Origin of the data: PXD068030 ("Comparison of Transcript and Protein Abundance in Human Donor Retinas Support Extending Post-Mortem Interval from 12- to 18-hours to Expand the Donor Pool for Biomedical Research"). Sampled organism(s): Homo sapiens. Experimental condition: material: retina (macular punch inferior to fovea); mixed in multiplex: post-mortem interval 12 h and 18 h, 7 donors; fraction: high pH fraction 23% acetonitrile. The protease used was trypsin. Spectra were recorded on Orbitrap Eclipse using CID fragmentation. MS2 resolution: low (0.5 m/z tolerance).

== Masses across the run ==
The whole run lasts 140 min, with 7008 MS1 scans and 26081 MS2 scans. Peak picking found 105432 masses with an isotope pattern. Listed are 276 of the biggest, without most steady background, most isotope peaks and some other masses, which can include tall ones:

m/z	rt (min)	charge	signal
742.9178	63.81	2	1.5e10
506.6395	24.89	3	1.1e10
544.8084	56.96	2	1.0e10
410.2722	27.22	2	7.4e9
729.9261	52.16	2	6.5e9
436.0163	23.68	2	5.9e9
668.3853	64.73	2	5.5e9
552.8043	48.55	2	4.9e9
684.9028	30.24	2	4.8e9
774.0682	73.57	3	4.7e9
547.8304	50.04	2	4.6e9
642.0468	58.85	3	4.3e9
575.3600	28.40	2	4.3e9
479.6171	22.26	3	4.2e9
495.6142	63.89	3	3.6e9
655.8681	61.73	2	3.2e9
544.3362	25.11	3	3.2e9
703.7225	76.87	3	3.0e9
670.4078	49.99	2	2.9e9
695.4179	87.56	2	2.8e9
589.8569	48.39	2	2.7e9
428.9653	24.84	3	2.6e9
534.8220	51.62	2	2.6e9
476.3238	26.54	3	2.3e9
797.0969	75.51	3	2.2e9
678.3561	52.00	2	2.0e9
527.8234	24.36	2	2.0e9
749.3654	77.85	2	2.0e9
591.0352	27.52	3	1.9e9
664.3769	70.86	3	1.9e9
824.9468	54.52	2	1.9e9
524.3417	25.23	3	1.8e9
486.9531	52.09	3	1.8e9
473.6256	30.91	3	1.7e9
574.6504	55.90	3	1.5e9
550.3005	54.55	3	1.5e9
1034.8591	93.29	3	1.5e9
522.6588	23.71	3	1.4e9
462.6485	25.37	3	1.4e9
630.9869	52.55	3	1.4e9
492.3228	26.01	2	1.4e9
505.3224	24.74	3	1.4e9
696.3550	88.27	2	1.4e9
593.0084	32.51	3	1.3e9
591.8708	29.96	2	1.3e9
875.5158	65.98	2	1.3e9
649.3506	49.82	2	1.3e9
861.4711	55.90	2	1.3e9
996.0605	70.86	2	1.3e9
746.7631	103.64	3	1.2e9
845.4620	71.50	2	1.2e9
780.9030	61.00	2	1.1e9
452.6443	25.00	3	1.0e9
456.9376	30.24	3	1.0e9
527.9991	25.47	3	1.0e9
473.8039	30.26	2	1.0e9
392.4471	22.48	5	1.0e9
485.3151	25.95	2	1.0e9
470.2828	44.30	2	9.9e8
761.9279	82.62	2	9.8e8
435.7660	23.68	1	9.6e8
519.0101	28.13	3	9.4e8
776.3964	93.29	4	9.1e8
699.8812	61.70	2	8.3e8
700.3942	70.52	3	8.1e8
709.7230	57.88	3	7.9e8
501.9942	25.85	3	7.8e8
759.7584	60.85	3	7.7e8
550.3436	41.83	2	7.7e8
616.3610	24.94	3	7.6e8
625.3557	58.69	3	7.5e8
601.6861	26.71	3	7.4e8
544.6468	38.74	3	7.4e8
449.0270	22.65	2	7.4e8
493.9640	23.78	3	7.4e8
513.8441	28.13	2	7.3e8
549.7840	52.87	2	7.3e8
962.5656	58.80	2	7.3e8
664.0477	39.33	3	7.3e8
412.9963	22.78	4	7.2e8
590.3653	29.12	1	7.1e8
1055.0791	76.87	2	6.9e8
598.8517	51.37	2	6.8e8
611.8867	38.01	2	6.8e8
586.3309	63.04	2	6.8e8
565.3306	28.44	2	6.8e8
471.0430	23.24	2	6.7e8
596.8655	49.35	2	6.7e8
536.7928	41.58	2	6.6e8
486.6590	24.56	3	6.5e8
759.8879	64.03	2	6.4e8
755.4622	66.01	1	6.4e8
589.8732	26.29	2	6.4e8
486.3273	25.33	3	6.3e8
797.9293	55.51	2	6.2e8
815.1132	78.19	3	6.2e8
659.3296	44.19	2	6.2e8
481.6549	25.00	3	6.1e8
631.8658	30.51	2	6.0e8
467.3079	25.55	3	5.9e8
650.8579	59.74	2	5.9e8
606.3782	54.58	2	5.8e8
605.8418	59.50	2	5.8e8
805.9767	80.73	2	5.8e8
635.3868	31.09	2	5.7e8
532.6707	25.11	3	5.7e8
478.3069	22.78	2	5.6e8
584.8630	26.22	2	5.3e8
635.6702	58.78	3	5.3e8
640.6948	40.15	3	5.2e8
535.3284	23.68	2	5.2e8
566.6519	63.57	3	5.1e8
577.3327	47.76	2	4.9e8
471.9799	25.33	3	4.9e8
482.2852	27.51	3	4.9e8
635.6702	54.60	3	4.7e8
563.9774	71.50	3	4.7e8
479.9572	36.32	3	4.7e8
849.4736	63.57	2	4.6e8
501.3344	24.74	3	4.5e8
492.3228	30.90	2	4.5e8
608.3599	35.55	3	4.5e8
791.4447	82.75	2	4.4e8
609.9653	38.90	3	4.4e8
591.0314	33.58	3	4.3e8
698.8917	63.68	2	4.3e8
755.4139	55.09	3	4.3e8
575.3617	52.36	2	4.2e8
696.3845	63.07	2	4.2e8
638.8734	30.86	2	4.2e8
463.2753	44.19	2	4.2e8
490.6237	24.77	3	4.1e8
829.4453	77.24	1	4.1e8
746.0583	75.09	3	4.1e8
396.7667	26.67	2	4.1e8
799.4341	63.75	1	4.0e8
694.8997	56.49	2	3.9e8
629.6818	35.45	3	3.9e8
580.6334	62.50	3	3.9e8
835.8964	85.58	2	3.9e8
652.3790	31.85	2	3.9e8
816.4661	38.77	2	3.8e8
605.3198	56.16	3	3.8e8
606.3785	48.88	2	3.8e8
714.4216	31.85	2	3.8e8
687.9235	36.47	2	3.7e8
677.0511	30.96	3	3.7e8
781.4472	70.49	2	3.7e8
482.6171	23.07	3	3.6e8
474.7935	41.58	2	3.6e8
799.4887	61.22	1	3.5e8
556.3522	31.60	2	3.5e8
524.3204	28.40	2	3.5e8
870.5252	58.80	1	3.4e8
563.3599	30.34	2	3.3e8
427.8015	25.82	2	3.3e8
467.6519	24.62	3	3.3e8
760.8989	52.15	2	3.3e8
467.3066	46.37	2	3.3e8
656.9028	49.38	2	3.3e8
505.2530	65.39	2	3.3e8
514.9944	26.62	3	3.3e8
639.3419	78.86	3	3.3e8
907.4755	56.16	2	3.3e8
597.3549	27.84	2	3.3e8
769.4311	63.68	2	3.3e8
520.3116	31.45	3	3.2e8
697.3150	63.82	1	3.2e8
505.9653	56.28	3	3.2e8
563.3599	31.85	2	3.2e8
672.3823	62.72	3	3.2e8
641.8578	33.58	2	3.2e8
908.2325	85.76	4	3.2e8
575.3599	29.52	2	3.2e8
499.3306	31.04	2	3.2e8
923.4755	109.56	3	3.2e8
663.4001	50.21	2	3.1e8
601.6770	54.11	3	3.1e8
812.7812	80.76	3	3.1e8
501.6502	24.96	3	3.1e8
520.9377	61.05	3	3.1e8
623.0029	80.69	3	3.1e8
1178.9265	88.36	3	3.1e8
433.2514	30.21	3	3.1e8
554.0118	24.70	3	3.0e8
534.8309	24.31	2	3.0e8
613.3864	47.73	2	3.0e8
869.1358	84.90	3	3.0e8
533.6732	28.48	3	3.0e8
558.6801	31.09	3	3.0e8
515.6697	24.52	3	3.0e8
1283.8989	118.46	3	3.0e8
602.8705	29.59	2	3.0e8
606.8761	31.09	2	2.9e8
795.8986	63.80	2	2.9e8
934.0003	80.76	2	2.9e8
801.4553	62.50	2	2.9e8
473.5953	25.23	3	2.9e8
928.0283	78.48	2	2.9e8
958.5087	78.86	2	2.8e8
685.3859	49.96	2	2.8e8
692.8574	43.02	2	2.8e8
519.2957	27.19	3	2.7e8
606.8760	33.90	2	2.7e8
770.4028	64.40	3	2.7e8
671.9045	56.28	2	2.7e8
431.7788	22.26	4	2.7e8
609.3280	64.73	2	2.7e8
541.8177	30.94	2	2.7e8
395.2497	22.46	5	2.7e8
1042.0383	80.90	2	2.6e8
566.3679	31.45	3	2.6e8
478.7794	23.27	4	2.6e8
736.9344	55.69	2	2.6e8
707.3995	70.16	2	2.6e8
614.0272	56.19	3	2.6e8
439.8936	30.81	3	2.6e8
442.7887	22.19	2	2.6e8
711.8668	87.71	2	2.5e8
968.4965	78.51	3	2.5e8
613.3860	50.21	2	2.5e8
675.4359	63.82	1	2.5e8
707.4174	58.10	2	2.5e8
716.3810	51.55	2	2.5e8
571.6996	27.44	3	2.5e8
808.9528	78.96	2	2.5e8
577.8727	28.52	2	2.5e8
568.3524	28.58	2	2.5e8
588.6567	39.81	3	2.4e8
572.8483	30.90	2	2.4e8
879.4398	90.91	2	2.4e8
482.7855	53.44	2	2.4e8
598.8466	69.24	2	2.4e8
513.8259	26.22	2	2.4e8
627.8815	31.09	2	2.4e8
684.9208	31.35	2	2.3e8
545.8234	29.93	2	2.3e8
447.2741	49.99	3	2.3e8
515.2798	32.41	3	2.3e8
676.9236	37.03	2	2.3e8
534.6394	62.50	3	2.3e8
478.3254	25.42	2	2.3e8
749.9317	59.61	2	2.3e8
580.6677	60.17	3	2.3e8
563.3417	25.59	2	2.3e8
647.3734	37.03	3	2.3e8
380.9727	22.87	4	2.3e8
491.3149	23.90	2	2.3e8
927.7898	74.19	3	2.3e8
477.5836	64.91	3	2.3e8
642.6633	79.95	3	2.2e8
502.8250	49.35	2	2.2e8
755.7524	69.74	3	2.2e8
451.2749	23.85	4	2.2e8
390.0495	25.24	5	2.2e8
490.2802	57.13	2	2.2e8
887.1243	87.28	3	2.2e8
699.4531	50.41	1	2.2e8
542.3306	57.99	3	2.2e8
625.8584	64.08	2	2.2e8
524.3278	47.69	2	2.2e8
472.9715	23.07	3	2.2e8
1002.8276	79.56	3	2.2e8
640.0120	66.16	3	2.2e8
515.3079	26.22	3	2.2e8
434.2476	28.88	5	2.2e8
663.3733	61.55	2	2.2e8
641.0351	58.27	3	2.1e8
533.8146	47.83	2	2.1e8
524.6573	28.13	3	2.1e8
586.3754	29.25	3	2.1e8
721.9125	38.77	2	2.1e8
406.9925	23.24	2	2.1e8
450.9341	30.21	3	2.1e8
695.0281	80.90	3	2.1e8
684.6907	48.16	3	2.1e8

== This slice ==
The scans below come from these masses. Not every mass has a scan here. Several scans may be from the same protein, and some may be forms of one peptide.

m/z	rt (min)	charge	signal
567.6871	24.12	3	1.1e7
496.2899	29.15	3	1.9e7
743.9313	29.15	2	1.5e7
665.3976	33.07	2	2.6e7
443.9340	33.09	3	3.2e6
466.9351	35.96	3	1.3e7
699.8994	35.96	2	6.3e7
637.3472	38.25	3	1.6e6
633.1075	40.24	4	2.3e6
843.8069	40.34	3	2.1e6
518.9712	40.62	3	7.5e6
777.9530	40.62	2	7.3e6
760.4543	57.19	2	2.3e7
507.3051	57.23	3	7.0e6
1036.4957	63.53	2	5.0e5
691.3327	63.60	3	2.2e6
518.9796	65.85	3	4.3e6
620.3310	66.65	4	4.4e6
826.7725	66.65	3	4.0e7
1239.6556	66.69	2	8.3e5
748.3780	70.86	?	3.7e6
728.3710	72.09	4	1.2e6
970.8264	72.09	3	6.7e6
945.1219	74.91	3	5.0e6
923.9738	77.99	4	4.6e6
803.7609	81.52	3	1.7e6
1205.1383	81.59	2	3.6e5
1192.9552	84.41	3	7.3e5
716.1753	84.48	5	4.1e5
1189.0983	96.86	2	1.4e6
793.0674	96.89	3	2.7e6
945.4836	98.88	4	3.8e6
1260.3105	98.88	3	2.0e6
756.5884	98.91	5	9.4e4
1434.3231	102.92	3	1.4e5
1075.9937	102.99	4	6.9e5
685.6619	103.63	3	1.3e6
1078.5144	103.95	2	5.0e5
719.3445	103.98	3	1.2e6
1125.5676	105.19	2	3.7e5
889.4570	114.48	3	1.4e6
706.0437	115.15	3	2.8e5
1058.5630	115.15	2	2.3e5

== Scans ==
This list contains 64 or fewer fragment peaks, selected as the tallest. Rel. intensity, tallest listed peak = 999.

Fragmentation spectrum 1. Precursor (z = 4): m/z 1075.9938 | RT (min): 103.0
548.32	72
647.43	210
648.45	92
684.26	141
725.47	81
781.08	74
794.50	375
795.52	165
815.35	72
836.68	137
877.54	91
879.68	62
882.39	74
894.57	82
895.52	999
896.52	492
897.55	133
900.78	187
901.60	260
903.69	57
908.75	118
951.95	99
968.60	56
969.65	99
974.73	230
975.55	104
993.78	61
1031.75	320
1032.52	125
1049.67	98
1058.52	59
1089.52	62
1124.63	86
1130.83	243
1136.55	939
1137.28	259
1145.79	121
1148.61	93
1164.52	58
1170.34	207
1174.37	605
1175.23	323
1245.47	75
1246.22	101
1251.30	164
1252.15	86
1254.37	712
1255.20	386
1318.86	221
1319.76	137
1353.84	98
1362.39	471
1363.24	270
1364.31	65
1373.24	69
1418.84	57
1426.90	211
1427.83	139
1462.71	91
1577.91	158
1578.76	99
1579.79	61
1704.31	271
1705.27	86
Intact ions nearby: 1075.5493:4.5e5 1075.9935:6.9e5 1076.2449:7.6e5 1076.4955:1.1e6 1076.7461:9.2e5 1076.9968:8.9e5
Possible identities:
#1 [TMTpro]-GWVFTPGVDDAESEC[Carbamidomethyl]GLDNFGDFDWVIENHGVEQR - 99%
Annotation:
548.32: b2
647.43: b3
648.45: b3 13C
725.47: y6
794.50: b4
795.52: b4 13C
836.68: y21+++
877.54: b5-H2O
879.68: y22+++
895.52: b5
896.52: b5 13C
908.75: y23+++
968.60: y8
974.73: y16++ or b6-H2O
1031.75: y17++
1049.67: b7
1136.55: y30+++ or y19-H2O++
1145.79: y19++
1148.61: b8
1174.37: y20++
1251.30: b20++
1254.37: y21++
1318.86: y22++
1362.39: y23++
1426.90: y24++

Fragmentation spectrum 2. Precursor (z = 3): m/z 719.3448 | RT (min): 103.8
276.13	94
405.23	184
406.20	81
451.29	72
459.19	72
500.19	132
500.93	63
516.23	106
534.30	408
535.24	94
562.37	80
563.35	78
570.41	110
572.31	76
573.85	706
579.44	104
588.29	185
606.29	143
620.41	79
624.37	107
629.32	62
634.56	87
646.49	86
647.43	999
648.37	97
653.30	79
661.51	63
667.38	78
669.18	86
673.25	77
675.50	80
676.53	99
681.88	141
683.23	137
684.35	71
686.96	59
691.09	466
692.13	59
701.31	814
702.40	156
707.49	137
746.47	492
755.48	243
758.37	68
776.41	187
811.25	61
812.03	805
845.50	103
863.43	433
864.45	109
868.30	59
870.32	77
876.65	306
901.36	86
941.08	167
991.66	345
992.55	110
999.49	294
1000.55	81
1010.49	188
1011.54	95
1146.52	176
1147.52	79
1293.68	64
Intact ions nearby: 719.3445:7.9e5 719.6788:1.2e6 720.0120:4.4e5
Possible identities:
#1 [TMTpro]-TAFMDEFFSEIEETR - 99%
Annotation:
276.13: y2
405.23: y3
516.23: y4-H2O
534.30: y4
535.24: y4 13C
570.41: y9-H2O++
573.85: b7++
579.44: y9++
606.29: b3-H2O
624.37: b3
629.32: y5-H2O
647.43: y5 or b8++
681.88: b9-H2O++
691.09: b9++
701.31: y11++
746.47: b10-H2O++
755.48: b4 or b10++
776.41: y6
812.03: b11++
863.43: y7
864.45: y7 13C
870.32: b5
876.65: b12++
941.08: b13++
991.66: b14++
999.49: b6
1000.55: b6 13C
1010.49: y8
1011.54: y8 13C
1146.52: b7
1147.52: b7 13C
1293.68: b8

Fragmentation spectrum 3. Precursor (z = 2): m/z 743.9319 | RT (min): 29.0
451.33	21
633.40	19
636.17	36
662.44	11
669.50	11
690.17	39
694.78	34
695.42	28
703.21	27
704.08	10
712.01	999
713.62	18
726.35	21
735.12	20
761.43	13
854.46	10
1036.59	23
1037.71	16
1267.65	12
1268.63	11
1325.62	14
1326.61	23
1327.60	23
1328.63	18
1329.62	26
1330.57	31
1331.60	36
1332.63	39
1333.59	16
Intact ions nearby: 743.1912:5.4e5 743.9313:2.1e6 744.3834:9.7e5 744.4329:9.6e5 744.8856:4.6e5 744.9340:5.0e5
Possible identities:
#1 [TMTpro]-SQLQM[Oxidation]QK[TMTpro] - 90%
Annotation:
451.33: y1
633.40: b3
726.35: y3
735.12: parent-H2O++
761.43: b4
1036.59: b6
1037.71: b6 13C

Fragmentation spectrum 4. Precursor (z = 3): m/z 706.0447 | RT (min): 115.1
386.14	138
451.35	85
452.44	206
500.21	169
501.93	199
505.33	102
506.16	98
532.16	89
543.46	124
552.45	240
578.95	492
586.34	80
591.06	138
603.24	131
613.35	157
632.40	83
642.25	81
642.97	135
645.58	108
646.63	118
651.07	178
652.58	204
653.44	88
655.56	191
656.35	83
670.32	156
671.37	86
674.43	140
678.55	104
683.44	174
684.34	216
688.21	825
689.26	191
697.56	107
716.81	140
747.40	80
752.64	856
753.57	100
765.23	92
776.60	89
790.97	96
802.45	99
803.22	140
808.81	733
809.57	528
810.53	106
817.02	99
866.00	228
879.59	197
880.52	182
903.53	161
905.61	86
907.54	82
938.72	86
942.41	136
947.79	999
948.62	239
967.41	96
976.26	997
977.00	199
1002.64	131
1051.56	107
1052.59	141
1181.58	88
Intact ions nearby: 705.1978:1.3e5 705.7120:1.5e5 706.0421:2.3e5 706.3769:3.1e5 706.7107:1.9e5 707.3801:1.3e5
Possible identities:
#1 [TMTpro]-TIDIGVVTAEEALNYGF - 90%
Annotation:
386.14: y3
500.21: y4
552.45: b8++
578.95: b9-H2O++
613.35: y5
652.58: b10++
684.34: y6
716.81: b11++
747.40: b4
752.64: b12++
808.81: b13++
866.00: b14++
903.53: b6
942.41: y8
947.79: b15++
976.26: b16++
1002.64: b7

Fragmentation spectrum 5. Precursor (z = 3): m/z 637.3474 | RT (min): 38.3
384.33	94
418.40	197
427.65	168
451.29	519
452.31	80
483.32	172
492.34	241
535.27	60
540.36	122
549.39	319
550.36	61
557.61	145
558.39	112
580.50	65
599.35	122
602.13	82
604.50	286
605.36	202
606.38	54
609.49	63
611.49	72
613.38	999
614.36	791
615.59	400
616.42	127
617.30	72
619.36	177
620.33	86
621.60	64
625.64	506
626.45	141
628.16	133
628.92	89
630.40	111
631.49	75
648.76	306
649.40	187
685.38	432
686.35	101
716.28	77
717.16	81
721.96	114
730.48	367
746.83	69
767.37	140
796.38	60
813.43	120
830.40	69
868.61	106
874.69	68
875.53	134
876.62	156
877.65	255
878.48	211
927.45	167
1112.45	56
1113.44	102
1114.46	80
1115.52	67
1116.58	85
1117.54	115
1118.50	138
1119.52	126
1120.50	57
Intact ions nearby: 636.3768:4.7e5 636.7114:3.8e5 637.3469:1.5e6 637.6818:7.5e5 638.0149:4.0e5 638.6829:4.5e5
Possible identities:
#1 [TMTpro]-LPDHSENQAYK[TMTpro] - 99%
Annotation:
384.33: b4++
427.65: b5++ or y8+++
451.29: y1
452.31: y1 13C
483.32: b6-H2O++
492.34: b6++
540.36: b7-H2O++
549.39: b7++
604.50: b8-H2O++
613.38: b8++
614.36: y2
630.40: b3
648.76: b9++
685.38: y3
686.35: y3 13C
730.48: b10++
746.83: y10++
767.37: b4
796.38: y4-NH3
813.43: y4
927.45: y5

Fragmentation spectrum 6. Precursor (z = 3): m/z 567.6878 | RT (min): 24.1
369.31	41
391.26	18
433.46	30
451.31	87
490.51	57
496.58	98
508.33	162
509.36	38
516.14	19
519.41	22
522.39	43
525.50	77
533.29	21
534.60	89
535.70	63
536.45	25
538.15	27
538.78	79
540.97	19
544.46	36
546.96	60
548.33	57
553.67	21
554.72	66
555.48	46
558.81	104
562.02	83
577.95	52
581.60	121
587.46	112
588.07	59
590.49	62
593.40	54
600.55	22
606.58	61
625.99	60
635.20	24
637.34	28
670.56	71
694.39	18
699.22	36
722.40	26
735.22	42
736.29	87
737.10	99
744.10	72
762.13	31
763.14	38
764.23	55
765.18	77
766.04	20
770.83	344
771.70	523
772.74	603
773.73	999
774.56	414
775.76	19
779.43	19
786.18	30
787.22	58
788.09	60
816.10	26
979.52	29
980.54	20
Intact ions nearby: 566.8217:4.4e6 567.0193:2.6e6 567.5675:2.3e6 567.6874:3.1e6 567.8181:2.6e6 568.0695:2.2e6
Possible identities:
#1 [TMTpro]-K[TMTpro]QNEAAK[TMTpro] - 90%
Annotation:
451.31: y1
522.39: y2
562.02: parent-H2O+++
581.60: b5-H2O++
593.40: y3
722.40: y4
979.52: b3
980.54: b3 13C

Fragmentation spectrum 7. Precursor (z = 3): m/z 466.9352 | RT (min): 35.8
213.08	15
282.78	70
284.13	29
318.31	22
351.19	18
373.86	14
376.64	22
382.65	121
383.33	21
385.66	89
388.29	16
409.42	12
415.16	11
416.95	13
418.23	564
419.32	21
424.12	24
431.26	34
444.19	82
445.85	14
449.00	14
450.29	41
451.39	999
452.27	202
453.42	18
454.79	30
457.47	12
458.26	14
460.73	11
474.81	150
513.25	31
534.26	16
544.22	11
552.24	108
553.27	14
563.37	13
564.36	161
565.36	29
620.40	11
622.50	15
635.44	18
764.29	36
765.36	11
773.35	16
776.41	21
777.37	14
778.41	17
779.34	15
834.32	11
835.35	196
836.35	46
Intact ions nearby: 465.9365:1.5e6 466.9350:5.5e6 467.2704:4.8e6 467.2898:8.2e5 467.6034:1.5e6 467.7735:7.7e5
Possible identities:
#1 [TMTpro]-SC[Carbamidomethyl]PDAIK[TMTpro] - 95%
Annotation:
282.78: y2++
318.31: y3++
382.65: b4++
418.23: b5++
424.12: y5++
451.39: y1
452.27: y1 13C
474.81: b6++
552.24: b2
553.27: b2 13C
564.36: y2
565.36: y2 13C
764.29: b4
765.36: b4 13C
835.35: b5
836.35: b5 13C

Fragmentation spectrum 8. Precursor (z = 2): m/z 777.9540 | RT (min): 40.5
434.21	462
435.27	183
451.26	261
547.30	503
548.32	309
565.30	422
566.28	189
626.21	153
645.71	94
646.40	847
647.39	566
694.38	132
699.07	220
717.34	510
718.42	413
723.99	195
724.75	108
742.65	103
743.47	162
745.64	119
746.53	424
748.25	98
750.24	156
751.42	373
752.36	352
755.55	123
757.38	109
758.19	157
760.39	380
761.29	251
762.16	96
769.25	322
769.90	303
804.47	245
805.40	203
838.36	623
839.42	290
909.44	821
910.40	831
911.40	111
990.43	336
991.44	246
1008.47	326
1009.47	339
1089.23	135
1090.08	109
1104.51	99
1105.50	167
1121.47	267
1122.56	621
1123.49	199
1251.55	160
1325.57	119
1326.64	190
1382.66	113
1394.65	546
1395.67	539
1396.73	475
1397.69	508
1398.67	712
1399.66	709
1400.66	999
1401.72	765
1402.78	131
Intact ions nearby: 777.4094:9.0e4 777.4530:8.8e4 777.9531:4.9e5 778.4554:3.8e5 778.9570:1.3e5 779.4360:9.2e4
Possible identities:
#1 [TMTpro]-ELVASGENK[TMTpro] - 99%
Annotation:
434.21: b1
435.27: b1 13C
451.26: y1
547.30: b2
565.30: y2
566.28: y2 13C
646.40: b3
694.38: y3
717.34: b4
751.42: y4
769.25: parent-H2O++
804.47: b5
838.36: y5
839.42: y5 13C
909.44: y6
990.43: b7
1008.47: y7
1104.51: b8
1121.47: y8

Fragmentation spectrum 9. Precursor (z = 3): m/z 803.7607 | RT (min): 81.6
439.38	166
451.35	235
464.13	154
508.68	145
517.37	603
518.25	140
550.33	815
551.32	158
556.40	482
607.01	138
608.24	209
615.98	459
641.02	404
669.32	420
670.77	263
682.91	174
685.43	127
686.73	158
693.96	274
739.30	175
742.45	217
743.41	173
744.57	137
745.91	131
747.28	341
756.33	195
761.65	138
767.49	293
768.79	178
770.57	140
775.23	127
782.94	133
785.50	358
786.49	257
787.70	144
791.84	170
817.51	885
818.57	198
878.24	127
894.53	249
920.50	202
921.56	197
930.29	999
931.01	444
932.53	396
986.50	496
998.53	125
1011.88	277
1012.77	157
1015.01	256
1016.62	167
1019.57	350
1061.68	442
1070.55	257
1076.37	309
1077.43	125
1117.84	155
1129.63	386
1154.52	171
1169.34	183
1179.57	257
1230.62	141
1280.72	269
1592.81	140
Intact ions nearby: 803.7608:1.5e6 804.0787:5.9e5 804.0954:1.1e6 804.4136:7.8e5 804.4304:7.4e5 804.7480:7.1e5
Possible identities:
#1 [TMTpro]-LVPEDGTLTC[Carbamidomethyl]SDPGIYVLR - 99%
Annotation:
517.37: b2
518.25: b2 13C
550.33: y4
551.32: y4 13C
607.01: b9-H2O++
615.98: b9++
641.02: y11++
767.49: y14-H2O++
817.51: y7
818.57: y7 13C
930.29: b15++
932.53: y8
998.53: b7-H2O
1011.88: b16++
1016.62: b7
1019.57: y9
1061.68: b17++
1129.63: b8
1179.57: y10
1230.62: b9
1280.72: y11
1592.81: b12

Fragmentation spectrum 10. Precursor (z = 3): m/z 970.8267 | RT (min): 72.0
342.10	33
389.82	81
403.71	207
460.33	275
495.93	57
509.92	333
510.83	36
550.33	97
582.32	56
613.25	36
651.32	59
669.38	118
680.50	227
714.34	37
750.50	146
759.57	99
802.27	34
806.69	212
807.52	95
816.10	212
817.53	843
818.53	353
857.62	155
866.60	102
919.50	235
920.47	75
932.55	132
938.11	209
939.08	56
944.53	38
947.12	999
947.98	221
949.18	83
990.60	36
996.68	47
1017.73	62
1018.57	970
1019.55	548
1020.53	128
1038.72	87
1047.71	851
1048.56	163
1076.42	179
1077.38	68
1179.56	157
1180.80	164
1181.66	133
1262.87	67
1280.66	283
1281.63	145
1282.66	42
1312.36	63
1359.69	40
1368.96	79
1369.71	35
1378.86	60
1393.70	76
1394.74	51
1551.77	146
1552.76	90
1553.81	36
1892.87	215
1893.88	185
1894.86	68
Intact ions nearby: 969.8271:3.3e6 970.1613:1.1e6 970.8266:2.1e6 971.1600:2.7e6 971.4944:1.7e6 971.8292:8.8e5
Relative to scan 9, the neutral mass is about 501.20 Da heavier. Recurring here: that scan's y4, y7, y8, y9, y10 and y11. Shifted by that mass, divided by the ion's charge: that scan's b2 to 1018.57 (b6 here), b9++ to 866.60 (b13++ here), b16++ to 1262.87 (b20++ here), b17++ to 1312.36 (b21++ here).
Possible identities:
#1 [TMTpro]-YNSHLVPEDGTLTC[Carbamidomethyl]SDPGIYVLR - 99%
Annotation:
403.71: b4++
460.33: b5++
509.92: b6++
550.33: y4
582.32: b2
651.32: b3-H2O
669.38: b3
680.50: b9++
750.50: b11-H2O++
759.57: b11++
816.10: b12++
817.53: y7
818.53: y7 13C
857.62: b13-H2O++
866.60: b13++
919.50: b5
920.47: b5 13C
932.55: y8
947.12: y17++
996.68: y18++
1018.57: b6
1019.55: y9
1020.53: y9 13C
1038.72: b16-H2O++
1047.71: b16++
1179.56: y10
1262.87: b20++
1280.66: y11
1281.63: y11 13C
1312.36: b21++
1359.69: b9
1368.96: b22++
1393.70: y12
1394.74: y12 13C
1551.77: y14
1552.76: y14 13C
1892.87: y17
1893.88: y17 13C

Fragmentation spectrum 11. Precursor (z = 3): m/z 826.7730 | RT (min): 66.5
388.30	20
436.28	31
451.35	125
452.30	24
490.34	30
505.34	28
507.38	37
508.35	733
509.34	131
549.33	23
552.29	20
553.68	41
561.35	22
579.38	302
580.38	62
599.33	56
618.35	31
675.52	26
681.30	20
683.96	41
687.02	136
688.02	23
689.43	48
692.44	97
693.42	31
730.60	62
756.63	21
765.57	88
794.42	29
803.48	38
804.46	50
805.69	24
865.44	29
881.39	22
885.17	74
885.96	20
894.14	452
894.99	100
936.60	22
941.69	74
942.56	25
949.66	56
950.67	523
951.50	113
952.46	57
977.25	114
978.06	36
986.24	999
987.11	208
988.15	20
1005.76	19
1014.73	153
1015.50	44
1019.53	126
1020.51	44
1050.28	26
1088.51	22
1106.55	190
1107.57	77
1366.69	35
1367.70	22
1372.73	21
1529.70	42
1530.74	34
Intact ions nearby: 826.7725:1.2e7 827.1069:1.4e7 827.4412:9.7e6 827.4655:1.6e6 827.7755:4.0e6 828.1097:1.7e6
Possible identities:
#1 [TMTpro]-AELADSQSPYYQELAGK[TMTpro] - 99%
Annotation:
451.35: y1
452.30: y1 13C
490.34: y2-H2O
505.34: b2
508.35: y2
509.34: y2 13C
561.35: y3-H2O
579.38: y3
580.38: y3 13C
618.35: b3
683.96: b10++
687.02: y9++
689.43: b4
692.44: y4
693.42: y4 13C
730.60: y10++
765.57: b11++
794.42: y11++
803.48: y5-H2O
894.14: b13++
949.66: y6
950.67: b14++
977.25: b15-H2O++
986.24: b15++
1014.73: b16++
1019.53: b7
1020.51: b7 13C
1106.55: b8
1107.57: b8 13C
1366.69: b10
1367.70: b10 13C
1372.73: y9
1529.70: b11
1530.74: b11 13C

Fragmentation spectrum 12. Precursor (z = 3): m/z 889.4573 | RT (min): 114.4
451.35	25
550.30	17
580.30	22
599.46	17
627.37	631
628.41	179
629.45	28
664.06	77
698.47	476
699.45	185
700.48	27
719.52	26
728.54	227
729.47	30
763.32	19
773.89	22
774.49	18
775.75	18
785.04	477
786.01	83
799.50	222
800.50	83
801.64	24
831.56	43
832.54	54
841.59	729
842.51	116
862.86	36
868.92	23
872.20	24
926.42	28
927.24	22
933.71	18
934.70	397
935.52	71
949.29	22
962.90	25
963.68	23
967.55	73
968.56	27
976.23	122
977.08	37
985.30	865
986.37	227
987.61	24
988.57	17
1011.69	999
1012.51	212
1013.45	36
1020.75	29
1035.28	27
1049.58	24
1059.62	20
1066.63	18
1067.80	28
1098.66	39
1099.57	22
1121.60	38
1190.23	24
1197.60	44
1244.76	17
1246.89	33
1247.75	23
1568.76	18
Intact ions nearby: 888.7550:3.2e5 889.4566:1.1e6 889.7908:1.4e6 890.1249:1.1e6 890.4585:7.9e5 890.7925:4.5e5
Possible identities:
#1 [TMTpro]-LSEEESSMEELLWTAPELLR - 90%
Annotation:
627.37: y5
628.41: y5 13C
698.47: y6
699.45: y6 13C
719.52: b10-H2O++
728.54: b10++
785.04: b11++
799.50: y7
800.50: y7 13C
832.54: b12-H2O++
841.59: b12++
934.70: b13++
967.55: y8-H2O
976.23: b14-H2O++
985.30: b14++
1011.69: b15-H2O++
1020.75: b15++
1066.63: b7
1098.66: y9
1099.57: y9 13C
1190.23: b18++
1197.60: b8
1246.89: b19++
1568.76: b11

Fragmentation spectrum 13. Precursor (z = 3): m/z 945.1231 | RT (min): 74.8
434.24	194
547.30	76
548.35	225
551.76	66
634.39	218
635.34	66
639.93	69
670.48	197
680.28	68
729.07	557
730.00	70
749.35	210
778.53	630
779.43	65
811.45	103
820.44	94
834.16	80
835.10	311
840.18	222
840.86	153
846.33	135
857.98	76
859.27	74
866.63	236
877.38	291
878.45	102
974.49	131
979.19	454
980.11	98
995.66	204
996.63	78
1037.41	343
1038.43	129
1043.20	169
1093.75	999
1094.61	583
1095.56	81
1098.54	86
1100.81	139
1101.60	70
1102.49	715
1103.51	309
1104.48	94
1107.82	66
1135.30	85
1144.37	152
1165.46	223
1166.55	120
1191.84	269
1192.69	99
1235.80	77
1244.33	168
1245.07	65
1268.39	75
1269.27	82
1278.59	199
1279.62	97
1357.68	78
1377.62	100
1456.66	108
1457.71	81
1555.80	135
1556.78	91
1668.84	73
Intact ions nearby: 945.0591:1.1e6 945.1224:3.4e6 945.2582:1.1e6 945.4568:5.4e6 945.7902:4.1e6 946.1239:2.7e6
Possible identities:
#1 [TMTpro]-VM[Oxidation]EMYQPSAVVLQC[Carbamidomethyl]GADSLSGDR - 65%
#2 [TMTpro]-VMEM[Oxidation]YQPSAVVLQC[Carbamidomethyl]GADSLSGDR - 35%
Too few site-determining ions to place the modification firmly.
Annotation (best match):
434.24: y4
547.30: y5
551.76: b6++
634.39: y6
635.34: y6 13C
639.93: y12++
729.07: b10++
749.35: y7
778.53: b11++
811.45: b4
820.44: y8
835.10: b12++
866.63: y17++
877.38: y9
878.45: y9 13C
974.49: b5
979.19: b14++
1037.41: y10
1038.43: y10 13C
1043.20: b16++
1100.81: b17++
1102.49: b6
1103.51: b6 13C
1135.30: b18-H2O++
1144.37: b18++
1165.46: y11
1166.55: y11 13C
1191.84: b19-H2O++
1244.33: b20++
1278.59: y12
1279.62: y12 13C
1357.68: b9
1377.62: y13
1456.66: b10
1457.71: b10 13C
1555.80: b11
1556.78: b11 13C
1668.84: b12

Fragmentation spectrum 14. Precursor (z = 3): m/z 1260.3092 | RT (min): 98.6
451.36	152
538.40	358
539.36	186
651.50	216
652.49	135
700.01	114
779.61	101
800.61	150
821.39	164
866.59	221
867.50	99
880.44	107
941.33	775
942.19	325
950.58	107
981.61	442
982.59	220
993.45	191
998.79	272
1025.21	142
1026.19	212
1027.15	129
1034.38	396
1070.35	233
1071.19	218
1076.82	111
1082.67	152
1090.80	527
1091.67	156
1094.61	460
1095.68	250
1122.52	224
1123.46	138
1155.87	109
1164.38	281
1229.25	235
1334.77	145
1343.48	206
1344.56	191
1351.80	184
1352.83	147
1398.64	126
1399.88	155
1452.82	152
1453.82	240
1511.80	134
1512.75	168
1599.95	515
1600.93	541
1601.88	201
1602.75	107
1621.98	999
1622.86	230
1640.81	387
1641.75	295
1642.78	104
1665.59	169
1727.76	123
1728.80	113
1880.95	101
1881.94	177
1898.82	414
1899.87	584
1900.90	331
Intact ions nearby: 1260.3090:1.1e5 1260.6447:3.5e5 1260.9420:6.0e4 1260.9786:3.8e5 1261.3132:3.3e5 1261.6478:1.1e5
Possible identities:
#1 [TMTpro]-TTDEELEEM[Oxidation]LESGNPAIFTSGIIDSQISK[TMTpro] - 99%
Annotation:
451.36: y1
538.40: y2
651.50: y3
700.01: b9++
779.61: y4
800.61: y12++
866.59: y5
867.50: y5 13C
880.44: b5
941.33: y15++
981.61: y6
982.59: y6 13C
993.45: b6
1025.21: b16-H2O++
1034.38: b16++
1070.35: y18++
1090.80: b17++
1094.61: y7
1095.68: y7 13C
1122.52: b7
1123.46: b7 13C
1164.38: b18++
1343.48: b22++
1351.80: y10
1352.83: y10 13C
1398.64: b9
1399.88: b23++
1452.82: y11
1511.80: b10
1599.95: y12
1600.93: y12 13C
1640.81: b11
1641.75: b11 13C
1727.76: b12
1728.80: b12 13C
1898.82: b14
1899.87: b14 13C

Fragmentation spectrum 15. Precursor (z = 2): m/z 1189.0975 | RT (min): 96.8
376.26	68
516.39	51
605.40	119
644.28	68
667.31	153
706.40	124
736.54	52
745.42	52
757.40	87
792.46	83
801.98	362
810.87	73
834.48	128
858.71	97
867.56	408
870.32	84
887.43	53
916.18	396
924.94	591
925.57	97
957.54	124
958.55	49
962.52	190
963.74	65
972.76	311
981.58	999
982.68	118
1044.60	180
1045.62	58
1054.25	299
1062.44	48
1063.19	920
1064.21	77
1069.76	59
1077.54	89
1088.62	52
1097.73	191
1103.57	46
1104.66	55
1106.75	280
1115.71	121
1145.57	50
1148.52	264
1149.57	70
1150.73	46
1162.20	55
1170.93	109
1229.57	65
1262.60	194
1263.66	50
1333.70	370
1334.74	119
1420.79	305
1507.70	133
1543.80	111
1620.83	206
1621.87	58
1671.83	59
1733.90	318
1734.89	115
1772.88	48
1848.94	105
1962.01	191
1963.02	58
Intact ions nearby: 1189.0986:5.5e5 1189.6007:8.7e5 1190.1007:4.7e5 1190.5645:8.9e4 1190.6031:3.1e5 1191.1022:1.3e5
Possible identities:
#1 [TMTpro]-ATGATQQDANASSLLDIYSF - 99%
Annotation:
376.26: b1
516.39: b3-H2O
605.40: b4
644.28: y5
706.40: b5
757.40: y6
834.48: b6
870.32: y7
957.54: y8
958.55: y8 13C
962.52: b7
1044.60: y9
1045.62: y9 13C
1077.54: b8
1115.71: y10
1148.52: b9
1149.57: b9 13C
1229.57: y11
1262.60: b10
1263.66: b10 13C
1333.70: b11
1334.74: b11 13C
1420.79: b12
1507.70: b13
1543.80: y14
1620.83: b14
1621.87: b14 13C
1671.83: y15
1733.90: b15
1734.89: b15 13C
1772.88: y16
1848.94: b16
1962.01: b17
1963.02: b17 13C

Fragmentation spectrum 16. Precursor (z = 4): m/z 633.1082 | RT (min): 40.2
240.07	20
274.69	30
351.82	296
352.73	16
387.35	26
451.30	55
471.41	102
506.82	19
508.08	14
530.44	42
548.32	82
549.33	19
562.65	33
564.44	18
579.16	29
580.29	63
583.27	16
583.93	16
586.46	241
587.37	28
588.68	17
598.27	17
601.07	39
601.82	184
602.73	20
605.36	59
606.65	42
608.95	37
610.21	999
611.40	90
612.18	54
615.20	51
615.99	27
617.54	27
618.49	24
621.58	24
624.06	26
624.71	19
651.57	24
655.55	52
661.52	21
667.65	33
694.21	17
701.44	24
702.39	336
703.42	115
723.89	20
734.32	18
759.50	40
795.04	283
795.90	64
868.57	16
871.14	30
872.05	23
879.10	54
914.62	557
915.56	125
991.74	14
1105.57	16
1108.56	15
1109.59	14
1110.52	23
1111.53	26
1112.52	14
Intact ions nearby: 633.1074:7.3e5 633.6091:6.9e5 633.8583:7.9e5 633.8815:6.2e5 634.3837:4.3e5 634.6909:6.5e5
Possible identities:
#1 [TMTpro]-GSTHPQPGVSPPAAPAAPGPK[TMTpro] - 99%
Annotation:
274.69: y2++
351.82: y4++
387.35: y5++
451.30: y1
471.41: y7++
548.32: y2
549.33: y2 13C
605.36: y3
702.39: y4
703.42: y4 13C
759.50: b13++
795.04: b14++
879.10: b16++
914.62: b17++

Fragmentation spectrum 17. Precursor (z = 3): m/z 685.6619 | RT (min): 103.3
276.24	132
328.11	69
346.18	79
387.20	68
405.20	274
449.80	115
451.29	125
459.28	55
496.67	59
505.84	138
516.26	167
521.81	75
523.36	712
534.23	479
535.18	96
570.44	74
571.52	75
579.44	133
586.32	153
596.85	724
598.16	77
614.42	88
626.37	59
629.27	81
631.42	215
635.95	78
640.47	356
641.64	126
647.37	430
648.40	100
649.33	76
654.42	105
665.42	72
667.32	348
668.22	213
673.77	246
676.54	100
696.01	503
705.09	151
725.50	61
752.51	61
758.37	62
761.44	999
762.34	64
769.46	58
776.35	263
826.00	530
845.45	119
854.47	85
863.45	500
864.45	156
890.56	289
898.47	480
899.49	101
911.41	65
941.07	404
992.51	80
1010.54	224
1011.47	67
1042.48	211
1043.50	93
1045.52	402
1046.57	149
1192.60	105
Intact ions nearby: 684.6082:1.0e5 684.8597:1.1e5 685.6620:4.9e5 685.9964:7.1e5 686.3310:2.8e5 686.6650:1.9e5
Against scan 2, the neutral mass is about 101.05 Da lighter. Shared peaks include scan 2's y2, y3, y4, y6, y7, y8 and y9++. Moved by the same mass: that scan's b3 to 523.36 (b2 here), b5 to 769.46 (b4 here), b6 to 898.47 (b5 here), b7 to 1045.52 (b6 here), b8 to 1192.60 (b7 here).
Possible identities:
#1 [TMTpro]-AFMDEFFSEIEETR - 99%
Annotation:
276.24: y2
387.20: y3-H2O
405.20: y3
449.80: b5++
505.84: y8++
516.26: y4-H2O
523.36: b2
534.23: y4
535.18: y4 13C
570.44: y9-H2O++
579.44: y9++
596.85: b7++
626.37: a3
629.27: y5-H2O
631.42: b8-H2O++
640.47: b8++
647.37: y5
648.40: y5 13C
654.42: b3
696.01: b9-H2O++
705.09: b9++
752.51: b10-H2O++
761.44: b10++
769.46: b4
776.35: y6
826.00: b11++
845.45: y7-H2O
863.45: y7
864.45: y7 13C
890.56: b12++
898.47: b5
899.49: b5 13C
941.07: b13++
992.51: y8-H2O
1010.54: y8
1011.47: y8 13C
1045.52: b6
1046.57: b6 13C
1192.60: b7

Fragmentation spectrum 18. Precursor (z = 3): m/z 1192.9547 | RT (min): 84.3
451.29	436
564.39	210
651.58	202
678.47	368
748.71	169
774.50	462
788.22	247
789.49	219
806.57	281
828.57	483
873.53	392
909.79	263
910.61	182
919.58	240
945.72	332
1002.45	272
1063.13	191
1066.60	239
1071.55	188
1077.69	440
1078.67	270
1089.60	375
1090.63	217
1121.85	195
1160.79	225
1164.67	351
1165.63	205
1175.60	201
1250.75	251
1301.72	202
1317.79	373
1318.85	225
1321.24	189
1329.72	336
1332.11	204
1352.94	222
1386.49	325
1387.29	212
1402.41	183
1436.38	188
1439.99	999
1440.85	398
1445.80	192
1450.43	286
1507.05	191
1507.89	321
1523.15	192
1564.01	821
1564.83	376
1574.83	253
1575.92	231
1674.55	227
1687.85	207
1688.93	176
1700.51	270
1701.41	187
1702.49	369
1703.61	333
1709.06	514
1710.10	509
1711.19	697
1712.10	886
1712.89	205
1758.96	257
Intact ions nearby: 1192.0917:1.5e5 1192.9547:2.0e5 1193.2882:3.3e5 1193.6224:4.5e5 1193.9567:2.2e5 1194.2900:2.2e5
Possible identities:
#1 [TMTpro]-NLLEVSEVEQELAC[Carbamidomethyl]QNDHSSALQNIK[TMTpro] - 99%
Annotation:
451.29: y1
564.39: y2
651.58: y9++
678.47: y3
774.50: b4
789.49: y4-NH3
806.57: y4
873.53: b5
909.79: y13++
919.58: y5
945.72: y14++
1002.45: y15++
1066.60: y16++
1071.55: b7-H2O
1077.69: y7
1078.67: y7 13C
1089.60: b7
1090.63: b7 13C
1164.67: y8
1165.63: y8 13C
1250.75: b19++
1301.72: y9
1317.79: b9
1318.85: b9 13C
1329.72: b21++
1352.94: y21++
1386.49: b22++
1402.41: y22++
1445.80: b10
1450.43: b23++
1507.05: b24++
1523.15: y24++
1564.01: b25++
1574.83: b11
1575.92: b11 13C
1687.85: b12
1688.93: b12 13C
1758.96: b13

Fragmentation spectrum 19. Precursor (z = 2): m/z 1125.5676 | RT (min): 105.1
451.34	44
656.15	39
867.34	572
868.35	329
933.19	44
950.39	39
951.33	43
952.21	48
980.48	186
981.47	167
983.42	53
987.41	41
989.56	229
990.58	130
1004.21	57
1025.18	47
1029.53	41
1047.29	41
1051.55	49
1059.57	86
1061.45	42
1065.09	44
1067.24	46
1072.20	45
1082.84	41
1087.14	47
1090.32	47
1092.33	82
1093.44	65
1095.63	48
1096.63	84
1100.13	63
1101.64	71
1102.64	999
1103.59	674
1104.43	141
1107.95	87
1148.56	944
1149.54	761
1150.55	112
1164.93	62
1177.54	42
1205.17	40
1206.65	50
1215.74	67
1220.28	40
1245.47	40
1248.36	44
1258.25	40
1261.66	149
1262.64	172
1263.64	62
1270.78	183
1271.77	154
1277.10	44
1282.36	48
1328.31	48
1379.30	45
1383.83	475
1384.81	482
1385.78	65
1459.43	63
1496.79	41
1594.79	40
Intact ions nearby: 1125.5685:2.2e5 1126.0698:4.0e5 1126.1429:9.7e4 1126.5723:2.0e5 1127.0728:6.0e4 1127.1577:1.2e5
Possible identities:
#1 [TMTpro]-ENVQDVLPALPNPDDYF - 85%
Annotation:
656.15: y5
867.34: y7
868.35: y7 13C
980.48: y8
989.56: b6
990.58: b6 13C
1051.55: y9
1102.64: b7
1103.59: b7 13C
1148.56: y10
1149.54: y10 13C
1261.66: y11
1270.78: b9
1271.77: b9 13C
1383.83: b10
1384.81: b10 13C
1594.79: b12

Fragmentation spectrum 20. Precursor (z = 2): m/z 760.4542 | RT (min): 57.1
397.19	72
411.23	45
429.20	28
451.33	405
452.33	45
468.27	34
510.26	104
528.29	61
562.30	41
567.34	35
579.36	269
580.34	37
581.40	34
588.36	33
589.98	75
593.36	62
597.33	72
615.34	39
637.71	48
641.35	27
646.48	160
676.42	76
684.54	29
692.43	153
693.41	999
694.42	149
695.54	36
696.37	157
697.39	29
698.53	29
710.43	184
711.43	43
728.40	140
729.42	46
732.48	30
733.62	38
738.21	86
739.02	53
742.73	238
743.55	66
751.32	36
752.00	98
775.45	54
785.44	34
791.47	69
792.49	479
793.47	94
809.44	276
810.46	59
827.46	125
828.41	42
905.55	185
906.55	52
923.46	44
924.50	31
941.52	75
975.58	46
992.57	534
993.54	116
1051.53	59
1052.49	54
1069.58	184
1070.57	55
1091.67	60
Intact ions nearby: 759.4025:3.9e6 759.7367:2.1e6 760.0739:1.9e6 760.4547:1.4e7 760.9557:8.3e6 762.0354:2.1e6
Possible identities:
#1 VELSVSLVNQK[TMTpro] - 99%
Annotation:
411.23: b4-H2O
429.20: b4
451.33: y1
452.33: y1 13C
510.26: b5-H2O
528.29: b5
562.30: y2-NH3
579.36: y2
580.34: y2 13C
597.33: b6-H2O
615.34: b6
646.48: y9++
676.42: y3-NH3
693.41: y3
694.42: y3 13C
710.43: b7-H2O
711.43: b7-H2O 13C
728.40: b7
729.42: b7 13C
775.45: y4-NH3
792.49: y4
793.47: y4 13C
809.44: b8-H2O
810.46: b8-H2O 13C
827.46: b8
828.41: b8 13C
905.55: y5
906.55: y5 13C
923.46: b9-H2O
941.52: b9
975.58: y6-NH3
992.57: y6
993.54: y6 13C
1051.53: b10-H2O
1069.58: b10
1070.57: b10 13C
1091.67: y7

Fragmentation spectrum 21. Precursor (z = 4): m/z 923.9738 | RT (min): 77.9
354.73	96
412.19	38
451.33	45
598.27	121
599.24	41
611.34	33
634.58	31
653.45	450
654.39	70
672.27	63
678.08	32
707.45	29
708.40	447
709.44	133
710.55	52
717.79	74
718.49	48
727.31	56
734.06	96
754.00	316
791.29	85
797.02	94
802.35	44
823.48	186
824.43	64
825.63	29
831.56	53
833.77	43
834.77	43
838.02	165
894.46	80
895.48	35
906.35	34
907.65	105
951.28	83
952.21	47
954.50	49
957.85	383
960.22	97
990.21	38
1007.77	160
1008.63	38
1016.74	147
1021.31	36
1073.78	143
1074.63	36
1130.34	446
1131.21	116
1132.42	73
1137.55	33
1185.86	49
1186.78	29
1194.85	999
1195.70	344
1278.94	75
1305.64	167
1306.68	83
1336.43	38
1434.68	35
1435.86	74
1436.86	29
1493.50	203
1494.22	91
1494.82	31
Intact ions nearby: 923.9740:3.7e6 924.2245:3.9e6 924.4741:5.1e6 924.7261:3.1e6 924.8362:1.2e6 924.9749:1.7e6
Possible identities:
#1 [TMTpro]-SAAAQQLHLEIDSYSLNIEPADQADPC[Carbamidomethyl]K[TMTpro] - 99%
Annotation:
354.73: y3++
412.19: y4++
451.33: y1
611.34: y2
653.45: y9++
708.40: y3
709.44: y3 13C
734.06: b11++
791.29: b12++
823.48: y4
824.43: y4 13C
831.56: y12++
894.46: y5
895.48: y5 13C
907.65: b14-H2O++
951.28: b15-H2O++
960.22: b15++
1007.77: b16-H2O++
1016.74: b16++
1073.78: b17++
1130.34: b18++
1137.55: y7
1194.85: b19++
1278.94: b21++
1305.64: y9
1306.68: y9 13C
1336.43: b22++
1434.68: y10
1435.86: b24++
1493.50: b25++

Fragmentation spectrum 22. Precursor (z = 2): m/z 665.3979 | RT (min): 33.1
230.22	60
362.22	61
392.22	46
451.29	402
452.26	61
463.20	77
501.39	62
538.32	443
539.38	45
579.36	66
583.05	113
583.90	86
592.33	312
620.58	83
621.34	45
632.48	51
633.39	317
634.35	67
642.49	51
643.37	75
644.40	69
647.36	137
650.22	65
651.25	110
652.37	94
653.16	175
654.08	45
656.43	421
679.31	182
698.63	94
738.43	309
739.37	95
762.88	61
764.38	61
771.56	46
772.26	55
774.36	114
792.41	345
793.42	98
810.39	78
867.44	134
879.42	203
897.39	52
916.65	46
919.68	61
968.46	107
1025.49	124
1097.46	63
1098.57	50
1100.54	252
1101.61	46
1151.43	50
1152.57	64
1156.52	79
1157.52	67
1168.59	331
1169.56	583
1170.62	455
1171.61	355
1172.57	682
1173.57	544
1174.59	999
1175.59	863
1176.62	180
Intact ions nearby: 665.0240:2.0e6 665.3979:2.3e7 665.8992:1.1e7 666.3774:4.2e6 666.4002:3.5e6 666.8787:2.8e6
Possible identities:
#1 [TMTpro]-GTESISK[TMTpro] - 99%
Annotation:
362.22: b1
451.29: y1
452.26: y1 13C
463.20: b2
538.32: y2
539.38: y2 13C
592.33: b3
633.39: y3-H2O
651.25: y3 or a4
656.43: parent-H2O++
679.31: b4
738.43: y4
739.37: y4 13C
764.38: a5
774.36: b5-H2O
792.41: b5
793.42: b5 13C
867.44: y5
879.42: b6
968.46: y6

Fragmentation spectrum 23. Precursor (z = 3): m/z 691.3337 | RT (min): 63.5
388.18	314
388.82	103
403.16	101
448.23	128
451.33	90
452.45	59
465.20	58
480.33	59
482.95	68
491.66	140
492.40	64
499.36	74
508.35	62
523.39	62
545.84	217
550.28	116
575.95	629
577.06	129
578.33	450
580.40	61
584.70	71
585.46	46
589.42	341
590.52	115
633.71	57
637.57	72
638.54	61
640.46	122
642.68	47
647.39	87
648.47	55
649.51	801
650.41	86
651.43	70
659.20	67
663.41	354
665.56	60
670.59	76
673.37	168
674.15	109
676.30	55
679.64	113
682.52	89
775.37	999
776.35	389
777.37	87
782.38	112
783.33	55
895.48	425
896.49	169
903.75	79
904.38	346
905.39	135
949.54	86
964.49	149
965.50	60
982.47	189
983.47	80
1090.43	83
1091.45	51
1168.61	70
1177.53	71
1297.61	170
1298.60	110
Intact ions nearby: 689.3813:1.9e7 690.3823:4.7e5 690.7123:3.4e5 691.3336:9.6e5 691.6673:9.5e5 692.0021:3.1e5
Possible identities:
#1 [TMTpro]-AFSDGISWEPQC[Carbamidomethyl]NTR - 99%
Annotation:
388.18: y6++
448.23: b6++
491.66: b7++
523.39: b2
545.84: y8++
550.28: y4
575.95: b8-H2O++
580.40: y9-H2O++
584.70: b8++
589.42: y9++
640.46: b9-H2O++
649.51: b9++
775.37: y6
776.35: y6 13C
782.38: b5
783.33: b5 13C
895.48: b6
896.49: b6 13C
904.38: y7
905.39: y7 13C
949.54: b14++
964.49: b7-H2O
965.50: b7-H2O 13C
982.47: b7
983.47: b7 13C
1090.43: y8
1091.45: y8 13C
1168.61: b8
1177.53: y9
1297.61: b9
1298.60: b9 13C

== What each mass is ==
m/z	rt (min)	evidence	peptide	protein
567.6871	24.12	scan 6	[TMTpro]-K[TMTpro]QNEAAK[TMTpro]	NOLC1
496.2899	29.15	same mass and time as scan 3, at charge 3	[TMTpro]-SQLQM[Oxidation]QK[TMTpro]	IMPG1
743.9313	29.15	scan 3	[TMTpro]-SQLQM[Oxidation]QK[TMTpro]	IMPG1
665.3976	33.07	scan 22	[TMTpro]-GTESISK[TMTpro]	FKBP3
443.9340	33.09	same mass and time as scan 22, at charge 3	[TMTpro]-GTESISK[TMTpro]	FKBP3
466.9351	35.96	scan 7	[TMTpro]-SC[Carbamidomethyl]PDAIK[TMTpro]	CD9
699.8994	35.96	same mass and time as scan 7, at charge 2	[TMTpro]-SC[Carbamidomethyl]PDAIK[TMTpro]	CD9
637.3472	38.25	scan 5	[TMTpro]-LPDHSENQAYK[TMTpro]	IMPG1
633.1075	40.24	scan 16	[TMTpro]-GSTHPQPGVSPPAAPAAPGPK[TMTpro]	GLS
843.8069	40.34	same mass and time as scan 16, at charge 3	[TMTpro]-GSTHPQPGVSPPAAPAAPGPK[TMTpro]	GLS
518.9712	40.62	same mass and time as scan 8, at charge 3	[TMTpro]-ELVASGENK[TMTpro]	GLS
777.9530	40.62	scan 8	[TMTpro]-ELVASGENK[TMTpro]	GLS
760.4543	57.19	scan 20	VELSVSLVNQK[TMTpro]	IMPG1
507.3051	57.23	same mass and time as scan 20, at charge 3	VELSVSLVNQK[TMTpro]	IMPG1
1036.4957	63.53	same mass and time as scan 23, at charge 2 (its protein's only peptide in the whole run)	[TMTpro]-AFSDGISWEPQC[Carbamidomethyl]NTR	BCO2 (rests on one peptide)
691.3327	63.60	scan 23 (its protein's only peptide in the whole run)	[TMTpro]-AFSDGISWEPQC[Carbamidomethyl]NTR	BCO2 (rests on one peptide)
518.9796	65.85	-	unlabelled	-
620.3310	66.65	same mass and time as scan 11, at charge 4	[TMTpro]-AELADSQSPYYQELAGK[TMTpro]	IMPG1
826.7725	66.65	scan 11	[TMTpro]-AELADSQSPYYQELAGK[TMTpro]	IMPG1
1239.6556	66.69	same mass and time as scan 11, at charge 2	[TMTpro]-AELADSQSPYYQELAGK[TMTpro]	IMPG1
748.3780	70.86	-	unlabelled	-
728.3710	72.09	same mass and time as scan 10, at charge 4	[TMTpro]-YNSHLVPEDGTLTC[Carbamidomethyl]SDPGIYVLR	SEC14L2
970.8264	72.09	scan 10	[TMTpro]-YNSHLVPEDGTLTC[Carbamidomethyl]SDPGIYVLR	SEC14L2
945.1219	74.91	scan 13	[TMTpro]-VM[Oxidation]EMYQPSAVVLQC[Carbamidomethyl]GADSLSGDR (site uncertain)	HDAC2
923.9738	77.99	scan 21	[TMTpro]-SAAAQQLHLEIDSYSLNIEPADQADPC[Carbamidomethyl]K[TMTpro]	IMPG1
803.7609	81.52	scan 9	[TMTpro]-LVPEDGTLTC[Carbamidomethyl]SDPGIYVLR	SEC14L2
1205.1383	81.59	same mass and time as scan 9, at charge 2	[TMTpro]-LVPEDGTLTC[Carbamidomethyl]SDPGIYVLR	SEC14L2
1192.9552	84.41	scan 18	[TMTpro]-NLLEVSEVEQELAC[Carbamidomethyl]QNDHSSALQNIK[TMTpro]	VPS45
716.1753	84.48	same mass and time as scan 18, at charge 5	[TMTpro]-NLLEVSEVEQELAC[Carbamidomethyl]QNDHSSALQNIK[TMTpro]	VPS45
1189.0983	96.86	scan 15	[TMTpro]-ATGATQQDANASSLLDIYSF	NOLC1
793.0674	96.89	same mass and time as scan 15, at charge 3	[TMTpro]-ATGATQQDANASSLLDIYSF	NOLC1
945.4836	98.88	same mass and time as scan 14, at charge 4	[TMTpro]-TTDEELEEM[Oxidation]LESGNPAIFTSGIIDSQISK[TMTpro]	STX3
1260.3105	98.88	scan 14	[TMTpro]-TTDEELEEM[Oxidation]LESGNPAIFTSGIIDSQISK[TMTpro]	STX3
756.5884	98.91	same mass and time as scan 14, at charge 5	[TMTpro]-TTDEELEEM[Oxidation]LESGNPAIFTSGIIDSQISK[TMTpro]	STX3
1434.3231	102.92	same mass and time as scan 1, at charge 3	[TMTpro]-GWVFTPGVDDAESEC[Carbamidomethyl]GLDNFGDFDWVIENHGVEQR	PMVK
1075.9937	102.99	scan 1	[TMTpro]-GWVFTPGVDDAESEC[Carbamidomethyl]GLDNFGDFDWVIENHGVEQR	PMVK
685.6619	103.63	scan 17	[TMTpro]-AFMDEFFSEIEETR	STX3
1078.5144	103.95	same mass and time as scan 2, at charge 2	[TMTpro]-TAFMDEFFSEIEETR	STX3
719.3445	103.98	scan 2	[TMTpro]-TAFMDEFFSEIEETR	STX3
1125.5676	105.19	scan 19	[TMTpro]-ENVQDVLPALPNPDDYF	SEC14L2 (or a close relative)
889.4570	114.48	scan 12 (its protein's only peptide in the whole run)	[TMTpro]-LSEEESSMEELLWTAPELLR	GUCY2F (rests on one peptide)
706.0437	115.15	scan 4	[TMTpro]-TIDIGVVTAEEALNYGF	NDUFS2
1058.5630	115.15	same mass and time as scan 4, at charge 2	[TMTpro]-TIDIGVVTAEEALNYGF	NDUFS2

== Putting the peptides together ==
- Scans 2, 14 and 17: 3 peptides of Syntaxin-3 (STX3, Q13277). These scans cover residues 29-43 and 160-188 of its 289 residues.
- Scans 3, 5, 11, 20 and 21: 5 peptides of Interphotoreceptor matrix proteoglycan 1 (IMPG1, Q17R60). These scans cover residues 236-246, 249-272, 662-689 and 749-759 of its 797 residues.
- Scans 6 and 15: 2 peptides of Nucleolar and coiled-body phosphoprotein 1 (NOLC1, Q14978). These scans cover residues 37-56 and 587-593 of its 699 residues.
- Scans 8 and 16: 2 peptides of Glutaminase kidney isoform, mitochondrial (GLS, O94925). These scans cover residues 86-106 and 122-130 of its 669 residues.
- Scans 9, 10 and 19: 3 peptides of SEC14-like protein 2 (SEC14L2, O76054). These scans cover residues 21-37 and 342-364 of its 403 residues. 1 of the peptides could also come from a close relative.